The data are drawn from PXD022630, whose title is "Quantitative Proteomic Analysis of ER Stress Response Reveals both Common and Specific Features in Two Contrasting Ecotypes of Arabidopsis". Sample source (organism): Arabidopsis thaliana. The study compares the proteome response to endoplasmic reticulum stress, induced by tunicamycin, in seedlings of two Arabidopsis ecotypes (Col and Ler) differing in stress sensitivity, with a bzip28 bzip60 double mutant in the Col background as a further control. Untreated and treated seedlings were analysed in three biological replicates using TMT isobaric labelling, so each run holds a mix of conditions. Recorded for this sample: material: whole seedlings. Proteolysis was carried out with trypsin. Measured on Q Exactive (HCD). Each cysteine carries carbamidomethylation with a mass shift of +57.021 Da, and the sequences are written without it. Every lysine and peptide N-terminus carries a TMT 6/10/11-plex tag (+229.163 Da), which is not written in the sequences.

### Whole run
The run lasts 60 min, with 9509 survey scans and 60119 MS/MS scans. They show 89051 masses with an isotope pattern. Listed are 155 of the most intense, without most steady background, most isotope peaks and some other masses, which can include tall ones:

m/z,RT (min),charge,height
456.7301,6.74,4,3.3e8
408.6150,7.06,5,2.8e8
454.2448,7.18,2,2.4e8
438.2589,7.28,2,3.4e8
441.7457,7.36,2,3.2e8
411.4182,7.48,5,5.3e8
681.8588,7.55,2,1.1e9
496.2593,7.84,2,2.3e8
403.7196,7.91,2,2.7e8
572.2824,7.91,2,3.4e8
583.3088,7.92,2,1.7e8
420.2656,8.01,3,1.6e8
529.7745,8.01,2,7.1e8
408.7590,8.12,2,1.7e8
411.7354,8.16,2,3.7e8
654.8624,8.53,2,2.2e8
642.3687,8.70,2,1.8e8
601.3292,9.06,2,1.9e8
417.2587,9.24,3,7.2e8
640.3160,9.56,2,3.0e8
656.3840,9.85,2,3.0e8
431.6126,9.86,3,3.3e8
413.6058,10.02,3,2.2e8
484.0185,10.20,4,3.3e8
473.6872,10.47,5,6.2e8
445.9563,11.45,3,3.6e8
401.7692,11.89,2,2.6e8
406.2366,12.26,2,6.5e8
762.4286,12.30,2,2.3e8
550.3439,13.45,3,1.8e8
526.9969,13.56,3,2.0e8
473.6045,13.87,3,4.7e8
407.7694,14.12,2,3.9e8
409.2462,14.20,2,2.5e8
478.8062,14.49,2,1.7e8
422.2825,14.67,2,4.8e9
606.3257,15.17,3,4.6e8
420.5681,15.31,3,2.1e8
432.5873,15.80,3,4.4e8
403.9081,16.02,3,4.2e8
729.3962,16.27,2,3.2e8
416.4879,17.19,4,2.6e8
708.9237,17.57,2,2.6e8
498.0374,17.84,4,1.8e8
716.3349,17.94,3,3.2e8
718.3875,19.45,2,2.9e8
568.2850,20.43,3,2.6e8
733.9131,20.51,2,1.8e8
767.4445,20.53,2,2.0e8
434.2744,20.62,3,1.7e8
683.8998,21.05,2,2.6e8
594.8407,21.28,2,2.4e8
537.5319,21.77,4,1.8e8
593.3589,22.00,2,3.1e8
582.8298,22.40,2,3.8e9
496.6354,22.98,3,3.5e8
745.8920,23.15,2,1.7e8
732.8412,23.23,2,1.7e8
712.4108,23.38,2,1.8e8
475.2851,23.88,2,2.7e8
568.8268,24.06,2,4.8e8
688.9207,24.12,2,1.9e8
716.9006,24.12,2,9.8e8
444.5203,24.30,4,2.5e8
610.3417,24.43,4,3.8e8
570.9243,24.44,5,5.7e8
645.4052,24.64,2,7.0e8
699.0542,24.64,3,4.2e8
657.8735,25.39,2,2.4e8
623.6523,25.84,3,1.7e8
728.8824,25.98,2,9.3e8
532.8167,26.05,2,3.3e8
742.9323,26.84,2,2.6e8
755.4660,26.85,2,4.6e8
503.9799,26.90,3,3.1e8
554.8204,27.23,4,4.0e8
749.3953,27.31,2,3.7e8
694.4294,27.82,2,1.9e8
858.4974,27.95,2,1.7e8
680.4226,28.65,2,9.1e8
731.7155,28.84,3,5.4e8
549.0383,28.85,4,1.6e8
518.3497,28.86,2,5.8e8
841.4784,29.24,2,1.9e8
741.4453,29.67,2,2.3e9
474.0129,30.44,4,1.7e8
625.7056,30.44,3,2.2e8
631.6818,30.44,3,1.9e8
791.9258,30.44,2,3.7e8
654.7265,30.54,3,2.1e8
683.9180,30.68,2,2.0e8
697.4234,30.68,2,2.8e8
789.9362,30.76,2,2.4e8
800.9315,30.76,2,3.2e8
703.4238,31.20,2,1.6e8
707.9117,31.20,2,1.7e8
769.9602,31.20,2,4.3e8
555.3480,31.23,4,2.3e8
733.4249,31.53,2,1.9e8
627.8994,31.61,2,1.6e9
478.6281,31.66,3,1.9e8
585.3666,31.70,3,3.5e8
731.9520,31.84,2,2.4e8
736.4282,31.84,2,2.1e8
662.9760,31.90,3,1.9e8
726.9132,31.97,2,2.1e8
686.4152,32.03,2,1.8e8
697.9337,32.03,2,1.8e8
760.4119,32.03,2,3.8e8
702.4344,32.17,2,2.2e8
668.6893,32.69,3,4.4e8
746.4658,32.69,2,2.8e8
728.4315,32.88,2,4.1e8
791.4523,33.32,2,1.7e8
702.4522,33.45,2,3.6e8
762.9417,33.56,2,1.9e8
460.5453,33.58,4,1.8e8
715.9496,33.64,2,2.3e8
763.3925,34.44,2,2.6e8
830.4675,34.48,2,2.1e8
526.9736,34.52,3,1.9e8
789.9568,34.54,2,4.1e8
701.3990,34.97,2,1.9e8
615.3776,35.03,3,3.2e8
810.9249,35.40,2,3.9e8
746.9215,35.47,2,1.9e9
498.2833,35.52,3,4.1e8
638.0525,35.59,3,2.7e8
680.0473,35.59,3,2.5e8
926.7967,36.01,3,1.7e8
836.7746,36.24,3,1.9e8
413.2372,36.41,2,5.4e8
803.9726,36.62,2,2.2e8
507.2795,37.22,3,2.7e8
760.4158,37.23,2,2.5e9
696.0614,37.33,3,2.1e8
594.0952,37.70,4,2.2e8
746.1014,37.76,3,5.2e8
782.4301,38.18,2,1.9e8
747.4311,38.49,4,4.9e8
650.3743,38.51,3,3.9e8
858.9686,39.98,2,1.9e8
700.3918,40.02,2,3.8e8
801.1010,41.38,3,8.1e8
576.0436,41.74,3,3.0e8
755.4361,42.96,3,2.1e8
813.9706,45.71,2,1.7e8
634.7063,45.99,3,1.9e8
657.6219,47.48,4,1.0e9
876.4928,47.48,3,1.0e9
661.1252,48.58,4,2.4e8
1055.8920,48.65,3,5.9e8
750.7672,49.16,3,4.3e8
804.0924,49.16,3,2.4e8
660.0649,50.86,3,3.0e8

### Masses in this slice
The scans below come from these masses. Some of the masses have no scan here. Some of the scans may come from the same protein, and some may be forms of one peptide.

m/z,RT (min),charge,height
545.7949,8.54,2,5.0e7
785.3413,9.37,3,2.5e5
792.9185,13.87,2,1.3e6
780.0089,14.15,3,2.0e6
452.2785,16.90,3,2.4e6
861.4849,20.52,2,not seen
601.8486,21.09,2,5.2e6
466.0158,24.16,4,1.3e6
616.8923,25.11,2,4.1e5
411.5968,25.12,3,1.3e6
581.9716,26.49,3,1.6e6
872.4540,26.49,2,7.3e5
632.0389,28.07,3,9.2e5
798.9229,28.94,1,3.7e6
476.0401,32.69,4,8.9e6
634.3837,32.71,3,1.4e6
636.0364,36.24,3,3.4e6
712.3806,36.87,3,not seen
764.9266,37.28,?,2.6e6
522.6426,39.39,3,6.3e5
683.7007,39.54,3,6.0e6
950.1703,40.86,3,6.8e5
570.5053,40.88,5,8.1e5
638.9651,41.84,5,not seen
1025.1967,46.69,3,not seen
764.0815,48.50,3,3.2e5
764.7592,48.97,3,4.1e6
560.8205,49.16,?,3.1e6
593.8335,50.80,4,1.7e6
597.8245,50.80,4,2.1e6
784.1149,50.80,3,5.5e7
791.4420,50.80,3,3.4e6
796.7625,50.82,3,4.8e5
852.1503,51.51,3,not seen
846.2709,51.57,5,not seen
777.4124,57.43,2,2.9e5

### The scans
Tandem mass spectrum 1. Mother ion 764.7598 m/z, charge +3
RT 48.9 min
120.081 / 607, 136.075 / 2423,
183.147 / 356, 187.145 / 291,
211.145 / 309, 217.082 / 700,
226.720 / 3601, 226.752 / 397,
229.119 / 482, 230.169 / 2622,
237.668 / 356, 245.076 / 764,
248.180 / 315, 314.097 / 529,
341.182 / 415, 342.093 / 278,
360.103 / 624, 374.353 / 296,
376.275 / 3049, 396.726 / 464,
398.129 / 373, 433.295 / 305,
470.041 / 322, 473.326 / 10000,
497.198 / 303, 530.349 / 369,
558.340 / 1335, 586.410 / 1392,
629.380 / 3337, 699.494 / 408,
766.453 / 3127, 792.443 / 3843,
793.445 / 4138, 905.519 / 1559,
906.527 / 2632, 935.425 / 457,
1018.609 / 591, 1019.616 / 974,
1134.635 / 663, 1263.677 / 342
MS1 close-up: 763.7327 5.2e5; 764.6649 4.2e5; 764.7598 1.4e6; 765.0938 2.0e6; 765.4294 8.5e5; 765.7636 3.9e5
First choice: TGGLAYLLDEDDTLLPK [very high]
Peak assignments: imm Y 136.075 | int(LP-CO) 183.147 | int(LP) 211.145 | int(DT) 217.082 | int(LD) 229.119 | tag ion 230.169 | int(DE) 245.076 | int(DED-H2O) 342.093 | int(DED) 360.103 | y1+ 376.275 | y2+ 473.326 | a4+ 530.349 | b4+ 558.340 | y3+ 586.410 | b5+ 629.380 | y4+ 699.494 | b6+ 792.443 | b7+ 905.519 | b8+ 1018.609

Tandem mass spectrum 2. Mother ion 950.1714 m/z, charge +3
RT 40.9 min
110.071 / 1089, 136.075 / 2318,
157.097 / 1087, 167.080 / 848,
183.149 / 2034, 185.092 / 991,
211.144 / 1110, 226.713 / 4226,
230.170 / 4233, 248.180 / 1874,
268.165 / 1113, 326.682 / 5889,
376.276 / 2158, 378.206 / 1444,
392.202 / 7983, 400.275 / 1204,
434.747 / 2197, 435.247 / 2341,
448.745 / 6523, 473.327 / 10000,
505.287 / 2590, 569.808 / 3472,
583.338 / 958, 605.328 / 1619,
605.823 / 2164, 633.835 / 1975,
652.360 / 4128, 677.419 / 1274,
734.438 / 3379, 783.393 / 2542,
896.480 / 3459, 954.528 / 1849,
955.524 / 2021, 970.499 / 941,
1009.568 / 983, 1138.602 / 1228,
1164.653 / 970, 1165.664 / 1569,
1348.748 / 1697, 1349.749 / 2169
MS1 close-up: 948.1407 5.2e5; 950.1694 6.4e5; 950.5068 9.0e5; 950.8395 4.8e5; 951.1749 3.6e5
First choice: AVHDMIIEAGAYPSPLGYGGFPK [very high]
Peak assignments: imm H 110.071 | imm Y 136.075 | int(PS-CO) 157.097 | int(PS-H2O) 167.080 | int(PL-CO) 183.149 | int(PS) 185.092 | int(PL) 211.144 | tag ion 230.170 | int(PLG) 268.165 | b4++ 326.682 | y1+ 376.276 | b5++ 392.202 | b2+ 400.275 | b6++ 448.745 | y2+ 473.327 | b7++ 505.287 | b8++ 569.808 | b9++ 605.328 | b9++ isotope 605.823 | b10++ 633.835 | b4+ 652.360 | y4+ 677.419 | y5+ 734.438 | b5+ 783.393 | b6+ 896.480 | y7+ 954.528 | y7+ isotope 955.524 | b7+ 1009.568 | b8+ 1138.602 | y9+ 1164.653 | y11+ 1348.748 | y11+ isotope 1349.749

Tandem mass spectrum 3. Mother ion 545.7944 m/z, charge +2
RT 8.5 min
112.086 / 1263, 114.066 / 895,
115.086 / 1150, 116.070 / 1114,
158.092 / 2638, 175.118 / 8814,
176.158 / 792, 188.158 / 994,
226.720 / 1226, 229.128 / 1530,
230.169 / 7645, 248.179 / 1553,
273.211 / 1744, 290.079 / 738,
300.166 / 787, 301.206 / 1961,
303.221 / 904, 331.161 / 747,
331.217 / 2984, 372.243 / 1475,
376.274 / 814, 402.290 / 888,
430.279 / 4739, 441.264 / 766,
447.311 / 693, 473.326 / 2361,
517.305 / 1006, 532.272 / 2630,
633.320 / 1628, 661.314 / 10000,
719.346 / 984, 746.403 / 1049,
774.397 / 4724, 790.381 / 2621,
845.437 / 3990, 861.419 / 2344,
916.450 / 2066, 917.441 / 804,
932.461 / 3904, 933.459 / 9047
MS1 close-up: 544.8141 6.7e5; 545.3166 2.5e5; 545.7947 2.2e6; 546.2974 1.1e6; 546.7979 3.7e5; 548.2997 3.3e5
First choice: AACELAAR [very high]
Peak assignments: imm R-NH3 112.086 | y1-NH3+ 158.092 | y1+ 175.118 | y2-NH3+ 229.128 | tag ion 230.169 | a1+ 273.211 | int(CE) 290.079 | y3-NH3+ 300.166 | b1+ 301.206 | b2+ 372.243 | y4+ 430.279 | b3+ 532.272 | a4+ 633.320 | b4+ 661.314 | y6+ 719.346 | a5+ 746.403 | b5+ 774.397 | y7+ 790.381 | b6+ 845.437

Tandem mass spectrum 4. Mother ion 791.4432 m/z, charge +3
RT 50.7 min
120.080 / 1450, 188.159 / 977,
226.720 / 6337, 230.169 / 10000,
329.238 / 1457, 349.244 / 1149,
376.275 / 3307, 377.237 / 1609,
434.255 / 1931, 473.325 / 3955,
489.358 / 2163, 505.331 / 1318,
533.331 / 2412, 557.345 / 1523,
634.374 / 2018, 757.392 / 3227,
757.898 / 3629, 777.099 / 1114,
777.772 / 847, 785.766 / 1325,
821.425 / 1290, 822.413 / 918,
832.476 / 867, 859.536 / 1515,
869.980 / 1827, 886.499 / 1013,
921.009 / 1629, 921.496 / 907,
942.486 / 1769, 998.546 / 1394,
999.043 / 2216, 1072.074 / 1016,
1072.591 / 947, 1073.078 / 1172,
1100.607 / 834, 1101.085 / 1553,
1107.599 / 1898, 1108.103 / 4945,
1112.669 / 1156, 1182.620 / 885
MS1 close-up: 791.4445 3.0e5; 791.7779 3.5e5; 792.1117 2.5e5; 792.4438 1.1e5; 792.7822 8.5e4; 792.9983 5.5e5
First choice: FGVTPTFLVNADQLEIK + a sodium ion in place of a proton (+21.982 Da) (site open) [high]
Peak assignments: imm F 120.080 | tag ion 230.169 | a1+ 349.244 | y1+ 376.275 | b1+ 377.237 | b2+ 434.255 | y2+ 489.358 | a3+ 505.331 | b3+ 533.331 | b4+ 634.374 | prec-NH3+++ 785.766 | b6+ 832.476 | y5+ 859.536 | y13++ 869.980 | y16++ 998.546 | y16++ isotope 999.043

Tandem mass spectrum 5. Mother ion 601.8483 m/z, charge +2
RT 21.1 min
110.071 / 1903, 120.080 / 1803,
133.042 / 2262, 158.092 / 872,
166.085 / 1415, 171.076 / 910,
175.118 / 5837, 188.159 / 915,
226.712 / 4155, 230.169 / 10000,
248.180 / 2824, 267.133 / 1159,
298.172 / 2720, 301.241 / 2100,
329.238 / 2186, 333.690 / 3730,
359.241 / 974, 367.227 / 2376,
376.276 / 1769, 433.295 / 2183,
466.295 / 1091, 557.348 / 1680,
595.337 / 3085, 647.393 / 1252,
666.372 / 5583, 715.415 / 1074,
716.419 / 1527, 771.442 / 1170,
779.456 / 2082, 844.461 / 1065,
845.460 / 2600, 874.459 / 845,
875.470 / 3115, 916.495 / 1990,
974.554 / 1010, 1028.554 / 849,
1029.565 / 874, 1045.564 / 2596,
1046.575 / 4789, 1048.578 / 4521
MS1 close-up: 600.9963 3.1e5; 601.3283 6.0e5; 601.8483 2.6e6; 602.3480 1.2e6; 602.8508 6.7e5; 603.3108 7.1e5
First choice: VSGLEEAIR [very high]
Peak assignments: y1-NH3+ 158.092 | y1+ 175.118 | tag ion 230.169 | a1+ 301.241 | b1+ 329.238 | y3+ 359.241 | b5+ 715.415 | b6+ 844.461 | y8+ 874.459

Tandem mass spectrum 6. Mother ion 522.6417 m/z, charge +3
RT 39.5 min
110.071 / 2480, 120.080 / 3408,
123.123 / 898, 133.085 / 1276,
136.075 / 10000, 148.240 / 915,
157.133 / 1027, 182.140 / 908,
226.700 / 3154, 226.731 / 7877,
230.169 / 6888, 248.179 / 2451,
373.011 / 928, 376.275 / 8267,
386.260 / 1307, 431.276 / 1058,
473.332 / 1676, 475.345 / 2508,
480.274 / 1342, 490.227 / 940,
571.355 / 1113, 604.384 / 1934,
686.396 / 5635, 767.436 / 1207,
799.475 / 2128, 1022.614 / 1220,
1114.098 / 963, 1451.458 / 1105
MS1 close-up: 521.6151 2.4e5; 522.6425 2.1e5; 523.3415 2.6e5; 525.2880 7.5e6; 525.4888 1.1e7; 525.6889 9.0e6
First choice: ILDDLYEVK [very high]
Peak assignments: imm Y 136.075 | tag ion 230.169 | y1+ 376.275 | y2+ 475.345 | b3+ 571.355 | y3+ 604.384 | b4+ 686.396 | y4+ 767.436 | b5+ 799.475

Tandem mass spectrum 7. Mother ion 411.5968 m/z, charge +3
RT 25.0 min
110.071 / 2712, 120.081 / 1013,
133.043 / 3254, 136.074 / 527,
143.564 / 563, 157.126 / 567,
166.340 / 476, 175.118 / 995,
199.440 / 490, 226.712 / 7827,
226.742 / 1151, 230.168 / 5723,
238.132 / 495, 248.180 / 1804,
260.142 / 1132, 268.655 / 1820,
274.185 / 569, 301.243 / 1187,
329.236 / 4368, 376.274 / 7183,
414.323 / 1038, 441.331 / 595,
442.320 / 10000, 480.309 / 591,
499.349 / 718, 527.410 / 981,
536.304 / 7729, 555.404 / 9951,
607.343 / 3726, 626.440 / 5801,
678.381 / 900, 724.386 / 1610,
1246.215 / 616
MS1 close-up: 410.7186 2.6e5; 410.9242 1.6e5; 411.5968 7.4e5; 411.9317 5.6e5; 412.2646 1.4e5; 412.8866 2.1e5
First choice: VLLAACK [very high]
Peak assignments: imm C(cam) 133.043 | tag ion 230.168 | y2-NH3++ 260.142 | y2++ 268.655 | a1+ 301.243 | b1+ 329.236 | y1+ 376.274 | a2+ 414.323 | b2+ 442.320 | a3+ 527.410 | y2+ 536.304 | b3+ 555.404 | y3+ 607.343 | b4+ 626.440 | y4+ 678.381

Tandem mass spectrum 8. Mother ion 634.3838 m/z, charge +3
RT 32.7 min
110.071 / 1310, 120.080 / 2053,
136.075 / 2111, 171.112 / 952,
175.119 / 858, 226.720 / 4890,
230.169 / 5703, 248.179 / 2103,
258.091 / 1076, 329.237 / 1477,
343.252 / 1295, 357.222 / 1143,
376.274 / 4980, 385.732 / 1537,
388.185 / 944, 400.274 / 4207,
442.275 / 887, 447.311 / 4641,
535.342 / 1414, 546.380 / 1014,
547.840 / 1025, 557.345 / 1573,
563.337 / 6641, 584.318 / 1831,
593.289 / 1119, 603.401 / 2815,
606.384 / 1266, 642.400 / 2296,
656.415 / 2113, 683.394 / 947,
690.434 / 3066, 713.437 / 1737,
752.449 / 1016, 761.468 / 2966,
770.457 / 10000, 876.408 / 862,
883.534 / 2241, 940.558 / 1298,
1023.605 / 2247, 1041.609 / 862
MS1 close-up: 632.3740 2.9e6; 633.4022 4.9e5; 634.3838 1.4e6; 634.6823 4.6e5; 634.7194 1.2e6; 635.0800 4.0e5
First choice: LVAEAGIGTVASGVAK [very high]
Peak assignments: int(VA) 171.112 | tag ion 230.169 | b1+ 343.252 | y1+ 376.274 | y2+ 447.311 | y3+ 546.380 | y10-H2O++ 557.345 | y4+ 603.401 | b4+ 642.400 | y5+ 690.434 | b5+ 713.437 | b6-H2O+ 752.449 | y6+ 761.468 | b6+ 770.457 | b7+ 883.534 | b8+ 940.558 | b9-H2O+ 1023.605 | b9+ 1041.609

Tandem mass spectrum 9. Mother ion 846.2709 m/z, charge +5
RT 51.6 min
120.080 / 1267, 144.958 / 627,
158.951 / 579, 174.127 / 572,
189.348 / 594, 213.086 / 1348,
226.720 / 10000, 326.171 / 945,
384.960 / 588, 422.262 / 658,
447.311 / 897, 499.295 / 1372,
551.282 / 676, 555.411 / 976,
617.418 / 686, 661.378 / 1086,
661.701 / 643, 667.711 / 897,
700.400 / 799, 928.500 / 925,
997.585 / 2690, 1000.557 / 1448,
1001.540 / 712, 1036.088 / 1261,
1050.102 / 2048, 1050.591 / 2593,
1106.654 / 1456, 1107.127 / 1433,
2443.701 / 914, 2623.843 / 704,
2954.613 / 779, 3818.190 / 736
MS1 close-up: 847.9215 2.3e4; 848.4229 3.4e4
First choice: LLVPDHIPRPPYVESGVLPDISSEFQIPGPEGIAK isolated at M+2 [high]
Peak assignments: imm F 120.080 | int(LPD) 326.171 | y6++ 422.262 | y2+ 447.311 | y8++ 499.295 | int(PGPEGI) 551.282 | b3+ 555.411 | y4+ 617.418 | b17+++ 700.400 | y8+ 997.585 | b16++ 1000.557 | b17++ 1050.102 | b17++ isotope 1050.591 | b18++ 1106.654

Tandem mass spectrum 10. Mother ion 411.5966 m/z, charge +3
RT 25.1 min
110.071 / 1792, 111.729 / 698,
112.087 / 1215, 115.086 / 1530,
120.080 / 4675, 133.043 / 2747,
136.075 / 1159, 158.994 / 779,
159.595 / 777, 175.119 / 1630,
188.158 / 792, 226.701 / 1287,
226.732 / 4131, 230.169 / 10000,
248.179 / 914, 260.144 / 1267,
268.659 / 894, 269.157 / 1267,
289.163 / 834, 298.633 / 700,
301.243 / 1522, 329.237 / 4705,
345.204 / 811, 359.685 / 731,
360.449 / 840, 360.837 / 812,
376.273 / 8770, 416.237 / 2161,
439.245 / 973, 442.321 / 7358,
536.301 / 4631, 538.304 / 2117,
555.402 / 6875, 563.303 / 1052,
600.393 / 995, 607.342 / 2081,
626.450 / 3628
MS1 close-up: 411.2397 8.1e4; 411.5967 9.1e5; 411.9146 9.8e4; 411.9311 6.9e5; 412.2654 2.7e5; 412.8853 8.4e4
The same precursor as scan 7 and at about the same time. Recurring here: that scan's b1+, b2+, b3+, b4+, y1+, y2+, y2++ and y3+.
First choice: VLLAACK [very high]
Peak assignments: imm C(cam) 133.043 | tag ion 230.169 | y2-NH3++ 260.144 | y2++ 268.659 | a1+ 301.243 | b1+ 329.237 | y1+ 376.273 | b2+ 442.321 | y2+ 536.301 | b3+ 555.402 | y3+ 607.342 | b4+ 626.450

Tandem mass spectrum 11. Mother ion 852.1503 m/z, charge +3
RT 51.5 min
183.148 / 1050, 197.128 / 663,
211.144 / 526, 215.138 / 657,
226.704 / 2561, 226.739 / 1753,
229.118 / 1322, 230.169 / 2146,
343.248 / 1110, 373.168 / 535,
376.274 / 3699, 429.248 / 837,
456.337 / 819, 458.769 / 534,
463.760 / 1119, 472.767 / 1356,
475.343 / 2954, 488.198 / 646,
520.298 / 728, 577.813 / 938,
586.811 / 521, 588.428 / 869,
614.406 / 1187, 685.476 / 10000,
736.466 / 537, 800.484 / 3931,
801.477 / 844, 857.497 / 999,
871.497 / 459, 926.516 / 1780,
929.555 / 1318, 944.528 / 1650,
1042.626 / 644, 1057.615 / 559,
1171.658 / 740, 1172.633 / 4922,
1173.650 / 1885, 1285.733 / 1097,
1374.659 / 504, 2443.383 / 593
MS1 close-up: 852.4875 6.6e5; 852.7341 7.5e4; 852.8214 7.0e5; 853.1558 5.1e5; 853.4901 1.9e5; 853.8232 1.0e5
First choice: not identified

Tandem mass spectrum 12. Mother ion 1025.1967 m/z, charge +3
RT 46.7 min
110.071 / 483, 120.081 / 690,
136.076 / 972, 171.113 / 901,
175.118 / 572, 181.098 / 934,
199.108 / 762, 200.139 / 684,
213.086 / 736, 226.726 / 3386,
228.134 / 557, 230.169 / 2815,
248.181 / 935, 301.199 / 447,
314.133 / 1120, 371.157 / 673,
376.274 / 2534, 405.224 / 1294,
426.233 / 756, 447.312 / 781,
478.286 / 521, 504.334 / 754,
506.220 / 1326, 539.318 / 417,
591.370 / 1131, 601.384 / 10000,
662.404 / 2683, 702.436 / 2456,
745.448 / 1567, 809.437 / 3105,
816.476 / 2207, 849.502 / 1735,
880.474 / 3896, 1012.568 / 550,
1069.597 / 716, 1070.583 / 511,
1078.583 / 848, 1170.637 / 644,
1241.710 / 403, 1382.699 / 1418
First choice: FTLAM(+15.99)APTLNLDGTPDTGYFTPGAK [very high]
Peak assignments: imm F 120.081 | imm Y 136.076 | int(PT-CO) 171.113 | int(PT-H2O) 181.098 | int(PT) 199.108 | int(LN-CO) 200.139 | int(PD) 213.086 | int(LN) 228.134 | tag ion 230.169 | y4++ 301.199 | int(TPD) 314.133 | int(DGTP) 371.157 | y1+ 376.274 | int(PTLN) 426.233 | y2+ 447.312 | b2+ 478.286 | y3+ 504.334 | int(PTLNL) 539.318 | b3+ 591.370 | y4+ 601.384 | b4+ 662.404 | y5+ 702.436 | b5-CH4SO+ 745.448 | b5+ 809.437 | b6-CH4SO+ 816.476 | y6+ 849.502 | b6+ 880.474 | y7+ 1012.568 | y8+ 1069.597 | y8+ isotope 1070.583 | b8+ 1078.583 | y9+ 1170.637 | b10-CH4SO+ 1241.710 | y11+ 1382.699

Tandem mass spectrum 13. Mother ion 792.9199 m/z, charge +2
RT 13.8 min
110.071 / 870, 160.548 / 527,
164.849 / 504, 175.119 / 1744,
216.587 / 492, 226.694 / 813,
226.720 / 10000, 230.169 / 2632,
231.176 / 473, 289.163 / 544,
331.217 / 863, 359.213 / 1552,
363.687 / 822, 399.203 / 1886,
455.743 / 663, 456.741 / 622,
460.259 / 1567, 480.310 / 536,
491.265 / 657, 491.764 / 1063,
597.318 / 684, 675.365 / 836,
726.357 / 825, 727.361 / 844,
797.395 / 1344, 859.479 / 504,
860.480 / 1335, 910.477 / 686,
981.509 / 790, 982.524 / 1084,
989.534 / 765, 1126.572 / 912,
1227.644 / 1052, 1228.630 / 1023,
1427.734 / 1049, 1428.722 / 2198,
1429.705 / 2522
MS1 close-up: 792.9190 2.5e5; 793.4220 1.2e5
First choice: ETHEAIAIAMNR [very high]
Peak assignments: imm H 110.071 | y1+ 175.119 | tag ion 230.169 | tag ion isotope 231.176 | y2+ 289.163 | a1+ 331.217 | b1+ 359.213 | b6++ 455.743 | b2+ 460.259 | b7++ 491.265 | b3+ 597.318 | y6+ 675.365 | b4+ 726.357 | b5+ 797.395 | y8+ 859.479 | b6+ 910.477 | b7+ 981.509

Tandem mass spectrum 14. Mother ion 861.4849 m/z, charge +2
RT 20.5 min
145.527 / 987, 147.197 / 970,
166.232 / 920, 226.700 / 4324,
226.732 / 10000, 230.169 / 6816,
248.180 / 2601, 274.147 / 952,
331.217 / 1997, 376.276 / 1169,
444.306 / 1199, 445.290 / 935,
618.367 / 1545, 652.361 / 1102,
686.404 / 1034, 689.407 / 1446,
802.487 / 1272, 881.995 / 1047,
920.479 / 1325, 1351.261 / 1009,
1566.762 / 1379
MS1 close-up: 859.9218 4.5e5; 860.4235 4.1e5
First choice: TLSSALGSEEAAK [very high]
Peak assignments: tag ion 230.169 | b1+ 331.217 | y1+ 376.276 | b2+ 444.306 | b4+ 618.367 | b5+ 689.407 | b6+ 802.487 | y7+ 920.479

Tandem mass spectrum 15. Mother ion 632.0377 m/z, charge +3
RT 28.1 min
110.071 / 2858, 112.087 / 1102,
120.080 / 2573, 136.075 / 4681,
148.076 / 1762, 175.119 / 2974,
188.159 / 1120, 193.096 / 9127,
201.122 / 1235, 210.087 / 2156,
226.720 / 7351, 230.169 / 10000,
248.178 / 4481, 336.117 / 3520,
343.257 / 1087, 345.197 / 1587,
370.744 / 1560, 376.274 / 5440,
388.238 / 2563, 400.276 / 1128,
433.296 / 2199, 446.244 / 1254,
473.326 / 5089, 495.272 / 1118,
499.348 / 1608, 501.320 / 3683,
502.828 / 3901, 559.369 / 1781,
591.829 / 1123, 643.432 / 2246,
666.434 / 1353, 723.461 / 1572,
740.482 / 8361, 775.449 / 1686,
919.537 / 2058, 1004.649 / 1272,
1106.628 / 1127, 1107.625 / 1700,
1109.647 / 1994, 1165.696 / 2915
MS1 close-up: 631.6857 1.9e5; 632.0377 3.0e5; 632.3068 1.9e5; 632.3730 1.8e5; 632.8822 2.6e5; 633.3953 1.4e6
First choice: unidentified

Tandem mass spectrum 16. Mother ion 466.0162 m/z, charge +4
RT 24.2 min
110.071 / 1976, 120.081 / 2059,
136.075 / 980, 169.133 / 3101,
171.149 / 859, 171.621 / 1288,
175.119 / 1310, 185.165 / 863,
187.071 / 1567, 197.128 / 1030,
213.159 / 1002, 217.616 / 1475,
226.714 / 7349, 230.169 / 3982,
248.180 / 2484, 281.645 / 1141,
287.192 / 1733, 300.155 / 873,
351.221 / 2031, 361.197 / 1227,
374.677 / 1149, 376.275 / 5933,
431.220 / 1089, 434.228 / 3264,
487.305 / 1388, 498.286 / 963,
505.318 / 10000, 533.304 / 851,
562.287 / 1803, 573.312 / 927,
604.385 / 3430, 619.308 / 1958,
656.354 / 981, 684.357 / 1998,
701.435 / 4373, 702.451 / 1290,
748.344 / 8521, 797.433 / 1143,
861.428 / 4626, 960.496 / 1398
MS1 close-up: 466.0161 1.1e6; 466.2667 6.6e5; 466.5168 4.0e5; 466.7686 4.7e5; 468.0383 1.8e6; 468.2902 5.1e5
First choice: GM(+15.99)AGGEIVVTPVEK [very high]
Peak assignments: int(PV-CO) 169.133 | int(IV-CO) 185.165 | int(GE) 187.071 | int(PV) 197.128 | int(IV) 213.159 | tag ion 230.169 | b1+ 287.192 | int(GEI) 300.155 | y4++ 351.221 | y1+ 376.275 | b2+ 434.228 | y2-H2O+ 487.305 | b4-CH4SO+ 498.286 | y2+ 505.318 | b4+ 562.287 | y3+ 604.385 | b5+ 619.308 | b6-CH4SO+ 684.357 | y4+ 701.435 | y4+ isotope 702.451 | b6+ 748.344 | b7-CH4SO+ 797.433 | b7+ 861.428 | b8+ 960.496

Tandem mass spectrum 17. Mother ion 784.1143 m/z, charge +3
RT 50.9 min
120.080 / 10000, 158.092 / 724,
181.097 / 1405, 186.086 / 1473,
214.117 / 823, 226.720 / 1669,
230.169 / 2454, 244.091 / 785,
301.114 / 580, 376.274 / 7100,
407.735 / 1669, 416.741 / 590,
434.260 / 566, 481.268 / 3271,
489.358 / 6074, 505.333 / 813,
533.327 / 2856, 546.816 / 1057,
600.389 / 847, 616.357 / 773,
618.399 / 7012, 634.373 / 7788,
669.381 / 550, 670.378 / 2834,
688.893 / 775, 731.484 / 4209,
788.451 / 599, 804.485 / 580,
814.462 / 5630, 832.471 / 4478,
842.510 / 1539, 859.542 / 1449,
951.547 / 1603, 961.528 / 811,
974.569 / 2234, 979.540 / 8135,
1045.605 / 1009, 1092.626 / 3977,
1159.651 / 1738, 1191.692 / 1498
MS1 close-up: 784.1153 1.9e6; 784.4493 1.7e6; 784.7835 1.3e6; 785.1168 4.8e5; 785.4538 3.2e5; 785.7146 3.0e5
Relative to scan 4, this peptide measures about 21.99 Da lighter. Recurring here: that scan's b2+, b3+, b4+, b6+, y1+, y2+ and y5+.
First choice: FGVTPTFLVNADQLEIK [very high]
Peak assignments: imm F 120.080 | int(NA-CO) 158.092 | int(NA) 186.086 | int(VN) 214.117 | tag ion 230.169 | int(DQ) 244.091 | int(NAD) 301.114 | y1+ 376.274 | b2+ 434.260 | y2+ 489.358 | a3+ 505.333 | b3+ 533.327 | y3-H2O+ 600.389 | b4-H2O+ 616.357 | y3+ 618.399 | b4+ 634.373 | y4+ 731.484 | a6+ 804.485 | b6-H2O+ 814.462 | b6+ 832.471 | y5-NH3+ 842.510 | y5+ 859.542 | a7+ 951.547 | b7-H2O+ 961.528 | y6+ 974.569 | b7+ 979.540 | y7+ 1045.605 | b8+ 1092.626 | y8+ 1159.651 | b9+ 1191.692

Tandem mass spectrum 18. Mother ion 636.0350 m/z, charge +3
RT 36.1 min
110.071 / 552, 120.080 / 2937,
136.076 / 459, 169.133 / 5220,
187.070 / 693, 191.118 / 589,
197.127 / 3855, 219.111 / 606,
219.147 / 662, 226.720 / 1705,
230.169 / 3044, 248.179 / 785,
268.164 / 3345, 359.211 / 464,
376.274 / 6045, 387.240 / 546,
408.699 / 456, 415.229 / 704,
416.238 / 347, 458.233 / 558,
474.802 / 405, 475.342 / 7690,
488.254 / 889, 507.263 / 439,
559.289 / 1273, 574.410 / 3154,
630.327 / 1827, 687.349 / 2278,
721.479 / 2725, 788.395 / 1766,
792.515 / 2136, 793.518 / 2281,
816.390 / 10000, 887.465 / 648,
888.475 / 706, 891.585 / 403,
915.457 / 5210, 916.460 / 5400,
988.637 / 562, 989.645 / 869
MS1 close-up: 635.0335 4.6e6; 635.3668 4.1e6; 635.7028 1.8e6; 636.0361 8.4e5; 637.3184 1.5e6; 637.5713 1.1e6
First choice: EEAAGEVPVAFVVK isolated at M+3 [very high]
Peak assignments: imm F 120.080 | int(VP-CO) 169.133 | int(GE) 187.070 | int(AF-CO) 191.118 | int(VP) 197.127 | int(AF) 219.111 | tag ion 230.169 | int(PVA) 268.164 | b1+ 359.211 | y1+ 376.274 | int(PVAF) 415.229 | int(PVAF) isotope 416.238 | y2+ 475.342 | b2+ 488.254 | b3+ 559.289 | y3+ 574.410 | b4+ 630.327 | b5+ 687.349 | y4+ 721.479 | a6+ 788.395 | y5+ 792.515 | y5+ isotope 793.518 | b6+ 816.390 | a7+ 887.465 | a7+ isotope 888.475 | y6+ 891.585 | b7+ 915.457 | b7+ isotope 916.460 | y7+ 988.637 | y7+ isotope 989.645

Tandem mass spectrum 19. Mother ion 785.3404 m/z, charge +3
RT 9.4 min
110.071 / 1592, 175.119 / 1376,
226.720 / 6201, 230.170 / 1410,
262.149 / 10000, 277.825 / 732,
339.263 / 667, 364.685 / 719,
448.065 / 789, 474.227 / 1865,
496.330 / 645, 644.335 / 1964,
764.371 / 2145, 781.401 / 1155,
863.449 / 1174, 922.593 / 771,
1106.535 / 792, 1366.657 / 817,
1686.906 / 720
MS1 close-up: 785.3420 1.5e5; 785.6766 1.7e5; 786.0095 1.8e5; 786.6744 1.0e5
First choice: SVCTSVNECM(+15.99)CHGIPDSR [high]
Peak assignments: imm H 110.071 | y1+ 175.119 | tag ion 230.170 | y2+ 262.149 | y4+ 474.227 | y6+ 644.335 | b5+ 764.371 | y7+ 781.401 | b6+ 863.449 | b8+ 1106.535

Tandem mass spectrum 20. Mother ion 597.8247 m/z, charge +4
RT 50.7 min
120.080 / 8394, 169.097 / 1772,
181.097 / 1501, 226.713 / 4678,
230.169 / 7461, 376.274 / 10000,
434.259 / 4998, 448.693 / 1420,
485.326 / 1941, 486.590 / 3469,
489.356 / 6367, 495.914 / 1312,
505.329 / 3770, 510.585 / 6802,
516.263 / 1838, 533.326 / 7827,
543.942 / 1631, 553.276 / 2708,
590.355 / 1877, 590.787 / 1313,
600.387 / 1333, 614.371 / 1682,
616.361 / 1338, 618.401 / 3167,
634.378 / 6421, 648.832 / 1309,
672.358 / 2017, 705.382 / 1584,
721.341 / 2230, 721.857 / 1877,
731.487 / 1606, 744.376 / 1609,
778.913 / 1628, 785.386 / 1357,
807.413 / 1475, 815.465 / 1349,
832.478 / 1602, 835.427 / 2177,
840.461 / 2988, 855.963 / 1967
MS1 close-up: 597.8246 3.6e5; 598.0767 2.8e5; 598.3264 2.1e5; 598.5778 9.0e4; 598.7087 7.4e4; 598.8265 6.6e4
Against scan 17, the neutral mass is about 37.95 Da heavier. Recurring here: scan 17's b2+, b3+, b4+, b6+, y1+, y2+, y3+ and y4+.
First choice: FGVTPTFLVNADQLEIK + a calcium ion in place of two protons (+37.947 Da) (site open) [high]
Peak assignments: imm F 120.080 | tag ion 230.169 | y1+ 376.274 | b2+ 434.259 | y2+ 489.356 | a3+ 505.329 | b3+ 533.326 | y8-NH3++ 590.787 | y3-H2O+ 600.387 | b4-H2O+ 616.361 | y3+ 618.401 | b4+ 634.378 | y9++ 648.832 | y10++ 705.382 | y4+ 731.487 | y11++ 778.913 | b6+ 832.478

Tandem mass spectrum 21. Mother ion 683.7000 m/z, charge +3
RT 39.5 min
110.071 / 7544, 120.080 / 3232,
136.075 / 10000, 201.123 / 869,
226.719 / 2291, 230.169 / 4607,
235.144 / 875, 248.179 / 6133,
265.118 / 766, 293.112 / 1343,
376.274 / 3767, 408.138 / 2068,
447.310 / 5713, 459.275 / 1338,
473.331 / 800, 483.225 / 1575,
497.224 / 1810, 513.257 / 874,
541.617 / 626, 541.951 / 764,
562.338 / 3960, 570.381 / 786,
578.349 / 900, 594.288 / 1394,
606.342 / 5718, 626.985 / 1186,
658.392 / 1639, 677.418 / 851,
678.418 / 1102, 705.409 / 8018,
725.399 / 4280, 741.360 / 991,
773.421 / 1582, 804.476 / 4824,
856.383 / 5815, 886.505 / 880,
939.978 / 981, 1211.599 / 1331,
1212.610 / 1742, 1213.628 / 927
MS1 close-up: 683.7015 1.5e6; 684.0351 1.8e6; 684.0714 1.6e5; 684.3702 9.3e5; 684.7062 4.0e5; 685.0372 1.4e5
First choice: GTAFVVYEDIYDAK [very high]
Peak assignments: imm F 120.080 | imm Y 136.075 | tag ion 230.169 | int(YE-CO) 265.118 | int(YE) 293.112 | y1+ 376.274 | int(YED) 408.138 | y2+ 447.310 | b3+ 459.275 | y3+ 562.338 | a4+ 578.349 | b4+ 606.342 | a5+ 677.418 | b5+ 705.409 | y4+ 725.399 | b6+ 804.476 | b9+ 1211.599 | b9+ isotope 1212.610 | b9+ 2nd isotope 1213.628

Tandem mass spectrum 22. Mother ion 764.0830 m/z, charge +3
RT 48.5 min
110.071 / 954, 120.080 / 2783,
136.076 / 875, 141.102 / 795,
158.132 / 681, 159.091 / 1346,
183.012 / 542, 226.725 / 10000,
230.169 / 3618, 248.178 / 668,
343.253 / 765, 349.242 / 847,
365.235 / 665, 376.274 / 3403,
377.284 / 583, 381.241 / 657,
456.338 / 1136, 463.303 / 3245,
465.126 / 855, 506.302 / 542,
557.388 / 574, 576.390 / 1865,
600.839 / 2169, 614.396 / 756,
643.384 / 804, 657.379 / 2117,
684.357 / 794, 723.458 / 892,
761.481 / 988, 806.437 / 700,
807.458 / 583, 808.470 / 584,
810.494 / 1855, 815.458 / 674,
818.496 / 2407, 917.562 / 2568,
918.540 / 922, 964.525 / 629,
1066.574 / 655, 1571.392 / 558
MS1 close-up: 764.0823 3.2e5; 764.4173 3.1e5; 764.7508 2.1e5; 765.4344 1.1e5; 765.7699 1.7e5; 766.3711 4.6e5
First choice: LLTGFGVM(+15.99)SDDVSFLSK [very high]
Peak assignments: imm F 120.080 | tag ion 230.169 | b1+ 343.253 | y1+ 376.274 | y1+ isotope 377.284 | b2+ 456.338 | y2+ 463.303 | int(M(+15.99)SDD) 465.126 | b3+ 557.388 | y3+ 576.390 | b4+ 614.396 | y4+ 723.458 | b5+ 761.481 | y5+ 810.494 | b6+ 818.496 | b7+ 917.562

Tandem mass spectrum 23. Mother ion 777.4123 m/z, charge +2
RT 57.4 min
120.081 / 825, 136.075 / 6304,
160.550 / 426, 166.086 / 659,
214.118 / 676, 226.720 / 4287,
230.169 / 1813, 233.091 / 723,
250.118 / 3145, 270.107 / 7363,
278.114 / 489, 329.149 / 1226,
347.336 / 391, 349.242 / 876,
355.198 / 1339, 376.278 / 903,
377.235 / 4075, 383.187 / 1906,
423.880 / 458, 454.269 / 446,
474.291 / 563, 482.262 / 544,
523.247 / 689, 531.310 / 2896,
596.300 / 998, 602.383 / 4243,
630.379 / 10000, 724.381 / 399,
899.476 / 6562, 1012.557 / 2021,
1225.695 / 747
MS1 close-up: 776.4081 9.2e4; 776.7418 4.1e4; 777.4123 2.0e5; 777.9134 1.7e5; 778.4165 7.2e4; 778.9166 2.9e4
First choice: FPGVPGDLVNYF [very high]
Peak assignments: imm F 120.081 | imm Y 136.075 | y1+ 166.086 | int(VN) 214.118 | tag ion 230.169 | int(NY-CO) 250.118 | int(PGD) 270.107 | int(NY) 278.114 | y2+ 329.149 | a1+ 349.242 | b1+ 377.235 | int(PGDL) 383.187 | b2+ 474.291 | int(PGDLV) 482.262 | int(PGVPGD) 523.247 | b3+ 531.310 | int(PGDLVN) 596.300 | a4+ 602.383 | b4+ 630.379 | b7+ 899.476 | b8+ 1012.557 | b10+ 1225.695

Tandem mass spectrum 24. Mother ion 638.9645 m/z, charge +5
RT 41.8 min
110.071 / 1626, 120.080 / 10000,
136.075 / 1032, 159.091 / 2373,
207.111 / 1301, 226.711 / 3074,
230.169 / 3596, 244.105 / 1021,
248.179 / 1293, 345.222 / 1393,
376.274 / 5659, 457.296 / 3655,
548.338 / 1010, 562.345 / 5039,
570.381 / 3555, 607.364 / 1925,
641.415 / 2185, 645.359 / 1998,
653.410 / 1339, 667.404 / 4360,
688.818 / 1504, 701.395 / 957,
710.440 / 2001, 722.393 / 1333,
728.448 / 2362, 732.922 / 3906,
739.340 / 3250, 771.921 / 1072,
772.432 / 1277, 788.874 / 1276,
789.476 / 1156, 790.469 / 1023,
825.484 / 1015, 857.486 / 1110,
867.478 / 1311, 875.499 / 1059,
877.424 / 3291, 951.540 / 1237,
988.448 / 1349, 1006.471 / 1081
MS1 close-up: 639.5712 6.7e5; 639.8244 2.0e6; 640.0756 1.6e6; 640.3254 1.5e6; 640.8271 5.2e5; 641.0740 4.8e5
First choice: LEPTRPSIPIMLAVGAVHQHLIQN(+0.98)GLR [high]
Peak assignments: imm H 110.071 | tag ion 230.169 | y3+ 345.222 | b8++ 562.345 | b10++ 667.404 | y6+ 701.395 | y13++ 722.393 | b11++ 732.922 | y14++ 771.921 | y14++ isotope 772.432 | b12++ 789.476 | y8+ 951.540

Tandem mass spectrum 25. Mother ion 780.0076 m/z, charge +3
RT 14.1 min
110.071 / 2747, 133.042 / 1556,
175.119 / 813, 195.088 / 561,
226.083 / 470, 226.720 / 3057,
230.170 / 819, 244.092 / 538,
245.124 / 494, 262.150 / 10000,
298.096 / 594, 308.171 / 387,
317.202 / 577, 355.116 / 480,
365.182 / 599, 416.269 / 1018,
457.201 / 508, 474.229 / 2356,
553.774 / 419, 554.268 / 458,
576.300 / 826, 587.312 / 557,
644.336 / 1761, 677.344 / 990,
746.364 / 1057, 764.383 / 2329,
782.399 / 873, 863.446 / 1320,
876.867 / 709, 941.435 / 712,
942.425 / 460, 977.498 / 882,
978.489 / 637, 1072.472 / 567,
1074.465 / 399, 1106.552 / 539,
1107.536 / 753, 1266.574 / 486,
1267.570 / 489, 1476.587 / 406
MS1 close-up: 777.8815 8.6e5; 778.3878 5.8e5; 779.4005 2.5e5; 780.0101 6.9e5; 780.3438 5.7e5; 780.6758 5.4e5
Relative to scan 19, this peptide measures about 16.00 Da lighter. The peaks in common include that scan's b5+, b6+, b8+, y1+, y2+, y4+ and y6+.
First choice: SVCTSVNECMCHGIPDSR [very high]
Peak assignments: imm H 110.071 | imm C(cam) 133.042 | y1+ 175.119 | int(HG) 195.088 | int(NE-H2O) 226.083 | tag ion 230.170 | int(NE) 244.092 | y2-NH3+ 245.124 | y2+ 262.150 | int(CH) 298.096 | int(HGI) 308.171 | b1+ 317.202 | int(CHG) 355.116 | b2+ 416.269 | y4-NH3+ 457.201 | y4+ 474.229 | b3+ 576.300 | y5+ 587.312 | y6+ 644.336 | b4+ 677.344 | b5-H2O+ 746.364 | b5+ 764.383 | b6+ 863.446 | y8+ 941.435 | y8+ isotope 942.425 | b7+ 977.498 | b7+ isotope 978.489 | y9+ 1072.472 | b8+ 1106.552 | b9+ 1266.574 | b9+ isotope 1267.570

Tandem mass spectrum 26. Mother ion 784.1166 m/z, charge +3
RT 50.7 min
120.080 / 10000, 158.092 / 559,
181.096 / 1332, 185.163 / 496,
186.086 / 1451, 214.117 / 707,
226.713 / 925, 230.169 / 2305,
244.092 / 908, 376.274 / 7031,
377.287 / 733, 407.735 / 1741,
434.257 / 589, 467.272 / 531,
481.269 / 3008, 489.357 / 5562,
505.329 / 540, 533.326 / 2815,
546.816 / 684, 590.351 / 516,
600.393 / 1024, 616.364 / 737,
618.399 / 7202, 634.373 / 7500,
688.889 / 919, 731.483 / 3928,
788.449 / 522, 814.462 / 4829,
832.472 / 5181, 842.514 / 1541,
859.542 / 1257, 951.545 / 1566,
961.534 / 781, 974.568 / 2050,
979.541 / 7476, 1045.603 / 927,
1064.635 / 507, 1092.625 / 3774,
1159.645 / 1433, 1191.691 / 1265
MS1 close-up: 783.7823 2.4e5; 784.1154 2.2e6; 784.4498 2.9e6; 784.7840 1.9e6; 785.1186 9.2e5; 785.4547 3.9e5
Same precursor as scan 17 and at about the same time. Recurring here: that scan's y1+, y2+, y3+, y4+, y5+, y6+, y7+ and y8+.
First choice: FGVTPTFLVNADQLEIK [very high]
Peak assignments: imm F 120.080 | int(NA-CO) 158.092 | int(NA) 186.086 | int(VN) 214.117 | tag ion 230.169 | int(DQ) 244.092 | y1+ 376.274 | b2+ 434.257 | y2+ 489.357 | a3+ 505.329 | b3+ 533.326 | y3-H2O+ 600.393 | b4-H2O+ 616.364 | y3+ 618.399 | b4+ 634.373 | y4+ 731.483 | b6-H2O+ 814.462 | b6+ 832.472 | y5-NH3+ 842.514 | y5+ 859.542 | a7+ 951.545 | b7-H2O+ 961.534 | y6+ 974.568 | b7+ 979.541 | y7+ 1045.603 | a8+ 1064.635 | b8+ 1092.625 | y8+ 1159.645 | b9+ 1191.691

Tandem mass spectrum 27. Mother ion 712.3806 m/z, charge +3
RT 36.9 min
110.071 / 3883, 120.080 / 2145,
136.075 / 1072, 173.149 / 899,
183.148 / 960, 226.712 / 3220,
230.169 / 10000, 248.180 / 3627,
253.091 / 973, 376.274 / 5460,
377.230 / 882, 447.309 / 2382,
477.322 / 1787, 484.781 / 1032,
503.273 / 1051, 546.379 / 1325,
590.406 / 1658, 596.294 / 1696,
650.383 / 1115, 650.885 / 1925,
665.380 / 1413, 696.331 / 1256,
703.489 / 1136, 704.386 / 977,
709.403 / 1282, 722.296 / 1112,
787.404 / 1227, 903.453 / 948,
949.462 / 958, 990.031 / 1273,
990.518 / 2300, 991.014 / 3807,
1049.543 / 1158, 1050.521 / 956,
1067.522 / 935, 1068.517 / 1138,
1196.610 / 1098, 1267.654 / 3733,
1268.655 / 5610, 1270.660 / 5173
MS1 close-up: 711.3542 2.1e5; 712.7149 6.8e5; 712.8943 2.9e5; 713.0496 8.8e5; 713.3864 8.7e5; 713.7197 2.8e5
First choice: unassigned

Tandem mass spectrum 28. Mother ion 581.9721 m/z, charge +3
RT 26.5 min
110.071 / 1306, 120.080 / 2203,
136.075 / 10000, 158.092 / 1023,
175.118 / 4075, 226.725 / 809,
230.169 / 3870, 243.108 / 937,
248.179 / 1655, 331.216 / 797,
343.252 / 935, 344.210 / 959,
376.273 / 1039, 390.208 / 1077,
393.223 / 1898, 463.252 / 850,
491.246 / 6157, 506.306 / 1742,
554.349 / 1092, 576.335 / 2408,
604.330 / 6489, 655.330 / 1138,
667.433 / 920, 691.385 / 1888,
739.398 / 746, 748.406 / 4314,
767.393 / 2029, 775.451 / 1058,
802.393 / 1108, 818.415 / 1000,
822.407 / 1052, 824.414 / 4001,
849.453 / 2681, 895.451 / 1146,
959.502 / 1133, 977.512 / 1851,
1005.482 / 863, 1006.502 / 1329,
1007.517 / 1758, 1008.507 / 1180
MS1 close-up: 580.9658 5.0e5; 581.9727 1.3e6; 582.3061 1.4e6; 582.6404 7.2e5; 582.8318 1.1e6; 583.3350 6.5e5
First choice: TCLYGATGGQIFAR [very high]
Peak assignments: imm F 120.080 | imm Y 136.075 | y1-NH3+ 158.092 | y1+ 175.118 | tag ion 230.169 | int(GGQ) 243.108 | b1+ 331.216 | y3+ 393.223 | a2+ 463.252 | b2+ 491.246 | y4+ 506.306 | a3+ 576.335 | b3+ 604.330 | y6+ 691.385 | a4+ 739.398 | y7+ 748.406 | b4+ 767.393 | b5+ 824.414 | y8+ 849.453 | b6+ 895.451 | y10-H2O+ 959.502 | y10+ 977.512

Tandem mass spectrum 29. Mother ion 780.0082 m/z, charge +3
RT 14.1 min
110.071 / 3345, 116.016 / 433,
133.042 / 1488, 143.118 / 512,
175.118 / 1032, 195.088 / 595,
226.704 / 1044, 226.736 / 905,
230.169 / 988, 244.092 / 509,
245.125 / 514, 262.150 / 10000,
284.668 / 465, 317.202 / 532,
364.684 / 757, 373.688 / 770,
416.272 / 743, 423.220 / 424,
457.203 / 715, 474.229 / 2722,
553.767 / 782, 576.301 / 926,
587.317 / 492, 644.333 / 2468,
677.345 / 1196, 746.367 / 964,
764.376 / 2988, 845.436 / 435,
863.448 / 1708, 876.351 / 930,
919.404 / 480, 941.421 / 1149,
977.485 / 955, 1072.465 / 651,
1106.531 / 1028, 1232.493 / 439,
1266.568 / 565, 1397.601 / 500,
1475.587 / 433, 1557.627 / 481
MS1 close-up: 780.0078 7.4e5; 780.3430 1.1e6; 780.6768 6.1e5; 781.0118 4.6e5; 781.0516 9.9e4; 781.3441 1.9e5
The same precursor as scan 25 and at about the same time. Shared peaks include that scan's b9+, y1+, y2+, y4+, y5+, y6+, y8+ and y9+.
First choice: SVCTSVNECMCHGIPDSR [very high]
Peak assignments: imm H 110.071 | imm C(cam) 133.042 | y1+ 175.118 | int(HG) 195.088 | tag ion 230.169 | int(NE) 244.092 | y2-NH3+ 245.125 | y2+ 262.150 | b1+ 317.202 | b2+ 416.272 | y4-NH3+ 457.203 | y4+ 474.229 | b3+ 576.301 | y5+ 587.317 | y6+ 644.333 | b4+ 677.345 | b5-H2O+ 746.367 | b5+ 764.376 | b6-H2O+ 845.436 | b6+ 863.448 | b13++ 876.351 | y8+ 941.421 | b7+ 977.485 | y9+ 1072.465 | b8+ 1106.531 | y10+ 1232.493 | b9+ 1266.568 | b10+ 1397.601 | y12+ 1475.587 | b11+ 1557.627

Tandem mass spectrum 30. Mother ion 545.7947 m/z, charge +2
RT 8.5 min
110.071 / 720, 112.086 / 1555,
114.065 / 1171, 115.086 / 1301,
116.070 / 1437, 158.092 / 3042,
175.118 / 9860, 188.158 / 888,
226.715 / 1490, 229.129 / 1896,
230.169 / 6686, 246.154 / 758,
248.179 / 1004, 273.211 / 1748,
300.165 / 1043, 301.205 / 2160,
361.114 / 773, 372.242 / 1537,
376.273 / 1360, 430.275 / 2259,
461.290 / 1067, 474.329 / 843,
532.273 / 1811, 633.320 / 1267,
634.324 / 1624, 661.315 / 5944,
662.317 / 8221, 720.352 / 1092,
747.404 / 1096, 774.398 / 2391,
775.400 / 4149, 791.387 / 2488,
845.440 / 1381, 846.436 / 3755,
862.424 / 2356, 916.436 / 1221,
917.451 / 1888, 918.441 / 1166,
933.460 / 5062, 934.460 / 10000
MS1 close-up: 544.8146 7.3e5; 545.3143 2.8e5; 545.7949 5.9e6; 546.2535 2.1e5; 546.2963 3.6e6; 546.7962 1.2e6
The same precursor as scan 3 and at about the same time. Shared peaks include that scan's b1+, b2+, b3+, b4+, b5+, b6+, y1+ and y4+.
First choice: AACELAAR [very high]
Peak assignments: imm R-NH3 112.086 | y1-NH3+ 158.092 | y1+ 175.118 | y2-NH3+ 229.129 | tag ion 230.169 | y2+ 246.154 | a1+ 273.211 | y3-NH3+ 300.165 | b1+ 301.205 | int(ACE) 361.114 | b2+ 372.242 | y4+ 430.275 | b3+ 532.273 | a4+ 633.320 | b4+ 661.315 | b5+ 774.398 | b6+ 845.440

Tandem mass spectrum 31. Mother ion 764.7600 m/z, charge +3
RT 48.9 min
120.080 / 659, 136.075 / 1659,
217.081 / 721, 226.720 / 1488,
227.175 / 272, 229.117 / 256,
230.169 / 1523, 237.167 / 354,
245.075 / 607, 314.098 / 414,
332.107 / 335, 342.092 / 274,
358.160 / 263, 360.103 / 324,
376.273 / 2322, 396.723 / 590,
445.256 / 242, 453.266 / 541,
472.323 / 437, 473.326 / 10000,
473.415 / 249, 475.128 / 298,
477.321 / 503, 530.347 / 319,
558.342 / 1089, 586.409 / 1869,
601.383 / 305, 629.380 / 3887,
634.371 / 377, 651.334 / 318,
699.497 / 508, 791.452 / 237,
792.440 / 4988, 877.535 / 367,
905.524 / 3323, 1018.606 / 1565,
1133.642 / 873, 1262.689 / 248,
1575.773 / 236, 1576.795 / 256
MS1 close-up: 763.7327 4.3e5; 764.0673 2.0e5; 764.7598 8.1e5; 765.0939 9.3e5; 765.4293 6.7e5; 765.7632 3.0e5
Same precursor as scan 1 and at about the same time. The peaks in common include that scan's b5+, b6+, b7+, b8+, y1+, y2+, y3+ and y4+.
First choice: TGGLAYLLDEDDTLLPK [very high]
Peak assignments: imm Y 136.075 | int(DT) 217.081 | int(LL) 227.175 | int(LD) 229.117 | tag ion 230.169 | y2++ 237.167 | int(DE) 245.075 | int(DDT-H2O) 314.098 | int(DDT) 332.107 | int(DED-H2O) 342.092 | int(LDE) 358.160 | int(DED) 360.103 | y1+ 376.273 | b3+ 445.256 | y2+ 473.326 | int(DEDD) 475.128 | a4+ 530.347 | b4+ 558.342 | y3+ 586.409 | a5+ 601.383 | b5+ 629.380 | y4+ 699.497 | b6+ 792.440 | a7+ 877.535 | b7+ 905.524 | b8+ 1018.606 | b9+ 1133.642 | b10+ 1262.689 | b13-H2O+ 1575.773 | b13-H2O+ isotope 1576.795

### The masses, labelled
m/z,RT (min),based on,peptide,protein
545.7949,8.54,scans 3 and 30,AACELAAR,MAP1B
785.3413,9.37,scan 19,SVCTSVNECM(+15.99)CHGIPDSR,MAP1B
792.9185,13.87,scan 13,ETHEAIAIAMNR,GLU1
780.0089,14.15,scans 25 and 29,SVCTSVNECMCHGIPDSR,MAP1B
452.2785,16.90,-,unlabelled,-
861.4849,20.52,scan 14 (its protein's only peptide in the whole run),TLSSALGSEEAAK,Inhibitor I9 domain-containing protein (Q8LAP0) (rests on one peptide)
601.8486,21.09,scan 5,VSGLEEAIR,MAP1B
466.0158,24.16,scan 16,GM(+15.99)AGGEIVVTPVEK,GLU1
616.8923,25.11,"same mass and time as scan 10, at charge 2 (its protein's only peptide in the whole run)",VLLAACK,PUR2 (rests on one peptide)
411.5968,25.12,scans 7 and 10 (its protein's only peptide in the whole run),VLLAACK,PUR2 (rests on one peptide)
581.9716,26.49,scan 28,TCLYGATGGQIFAR,GLU1
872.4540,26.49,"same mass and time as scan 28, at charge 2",TCLYGATGGQIFAR,GLU1
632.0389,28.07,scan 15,unlabelled,-
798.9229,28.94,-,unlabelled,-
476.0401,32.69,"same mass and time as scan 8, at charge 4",LVAEAGIGTVASGVAK,GLU1
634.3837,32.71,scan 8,LVAEAGIGTVASGVAK,GLU1
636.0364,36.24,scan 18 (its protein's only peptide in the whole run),EEAAGEVPVAFVVK isolated at M+3,4CL1 (rests on one peptide)
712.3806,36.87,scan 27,unlabelled,-
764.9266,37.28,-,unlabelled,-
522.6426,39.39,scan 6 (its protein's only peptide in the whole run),ILDDLYEVK,At5g06830 (rests on one peptide)
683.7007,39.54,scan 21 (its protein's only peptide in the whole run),GTAFVVYEDIYDAK,At5g12190 (rests on one peptide)
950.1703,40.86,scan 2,AVHDMIIEAGAYPSPLGYGGFPK,MAP1B
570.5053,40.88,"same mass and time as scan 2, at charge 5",AVHDMIIEAGAYPSPLGYGGFPK,MAP1B
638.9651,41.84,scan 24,LEPTRPSIPIMLAVGAVHQHLIQN(+0.98)GLR,GLU1
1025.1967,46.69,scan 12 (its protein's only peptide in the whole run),FTLAM(+15.99)APTLNLDGTPDTGYFTPGAK,NRPB8B (rests on one peptide)
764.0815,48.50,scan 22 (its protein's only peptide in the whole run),LLTGFGVM(+15.99)SDDVSFLSK,KEA3 (rests on one peptide)
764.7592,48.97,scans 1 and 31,TGGLAYLLDEDDTLLPK,GLU1
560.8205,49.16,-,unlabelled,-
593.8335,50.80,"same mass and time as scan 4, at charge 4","FGVTPTFLVNADQLEIK, carrying a sodium ion in place of a proton (+21.982 Da) at an undetermined site",GLU1 (or a close relative)
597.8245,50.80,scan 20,"FGVTPTFLVNADQLEIK, carrying a calcium ion in place of two protons (+37.947 Da) at an undetermined site",GLU1 (or a close relative)
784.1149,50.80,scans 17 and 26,FGVTPTFLVNADQLEIK,GLU1 (or a close relative)
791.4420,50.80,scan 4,FGVTPTFLVNADQLEIK with a sodium ion in place of a proton (+21.982 Da); the site is not settled,GLU1 (or a close relative)
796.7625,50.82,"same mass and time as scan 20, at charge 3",FGVTPTFLVNADQLEIK with a calcium ion in place of two protons (+37.947 Da) (unlocalised),GLU1 (or a close relative)
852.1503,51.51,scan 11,unlabelled,-
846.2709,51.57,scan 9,LLVPDHIPRPPYVESGVLPDISSEFQIPGPEGIAK isolated at M+2,MAP1B
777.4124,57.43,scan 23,FPGVPGDLVNYF,GLU1

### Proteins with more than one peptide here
- Scans 1, 4, 8, 13, 16, 17, 20, 23, 24, 26, 28 and 31: 8 peptides of Ferredoxin-dependent glutamate synthase 1, chloroplastic/mitochondrial (GLU1, Q9ZNZ7). These scans cover residues 719-745, 984-995, 1050-1066, 1135-1150, 1263-1274, 1436-1449, 1463-1476 and 1525-1541 of its 1622 residues. 1 of the peptides could also come from a close relative.
- Scans 2, 3, 5, 9, 19, 25, 29 and 30: 5 peptides of Methionine aminopeptidase 1B, chloroplastic (MAP1B, Q9FV52). These scans cover residues 64-72, 100-134, 137-144 and 165-205 of its 369 residues.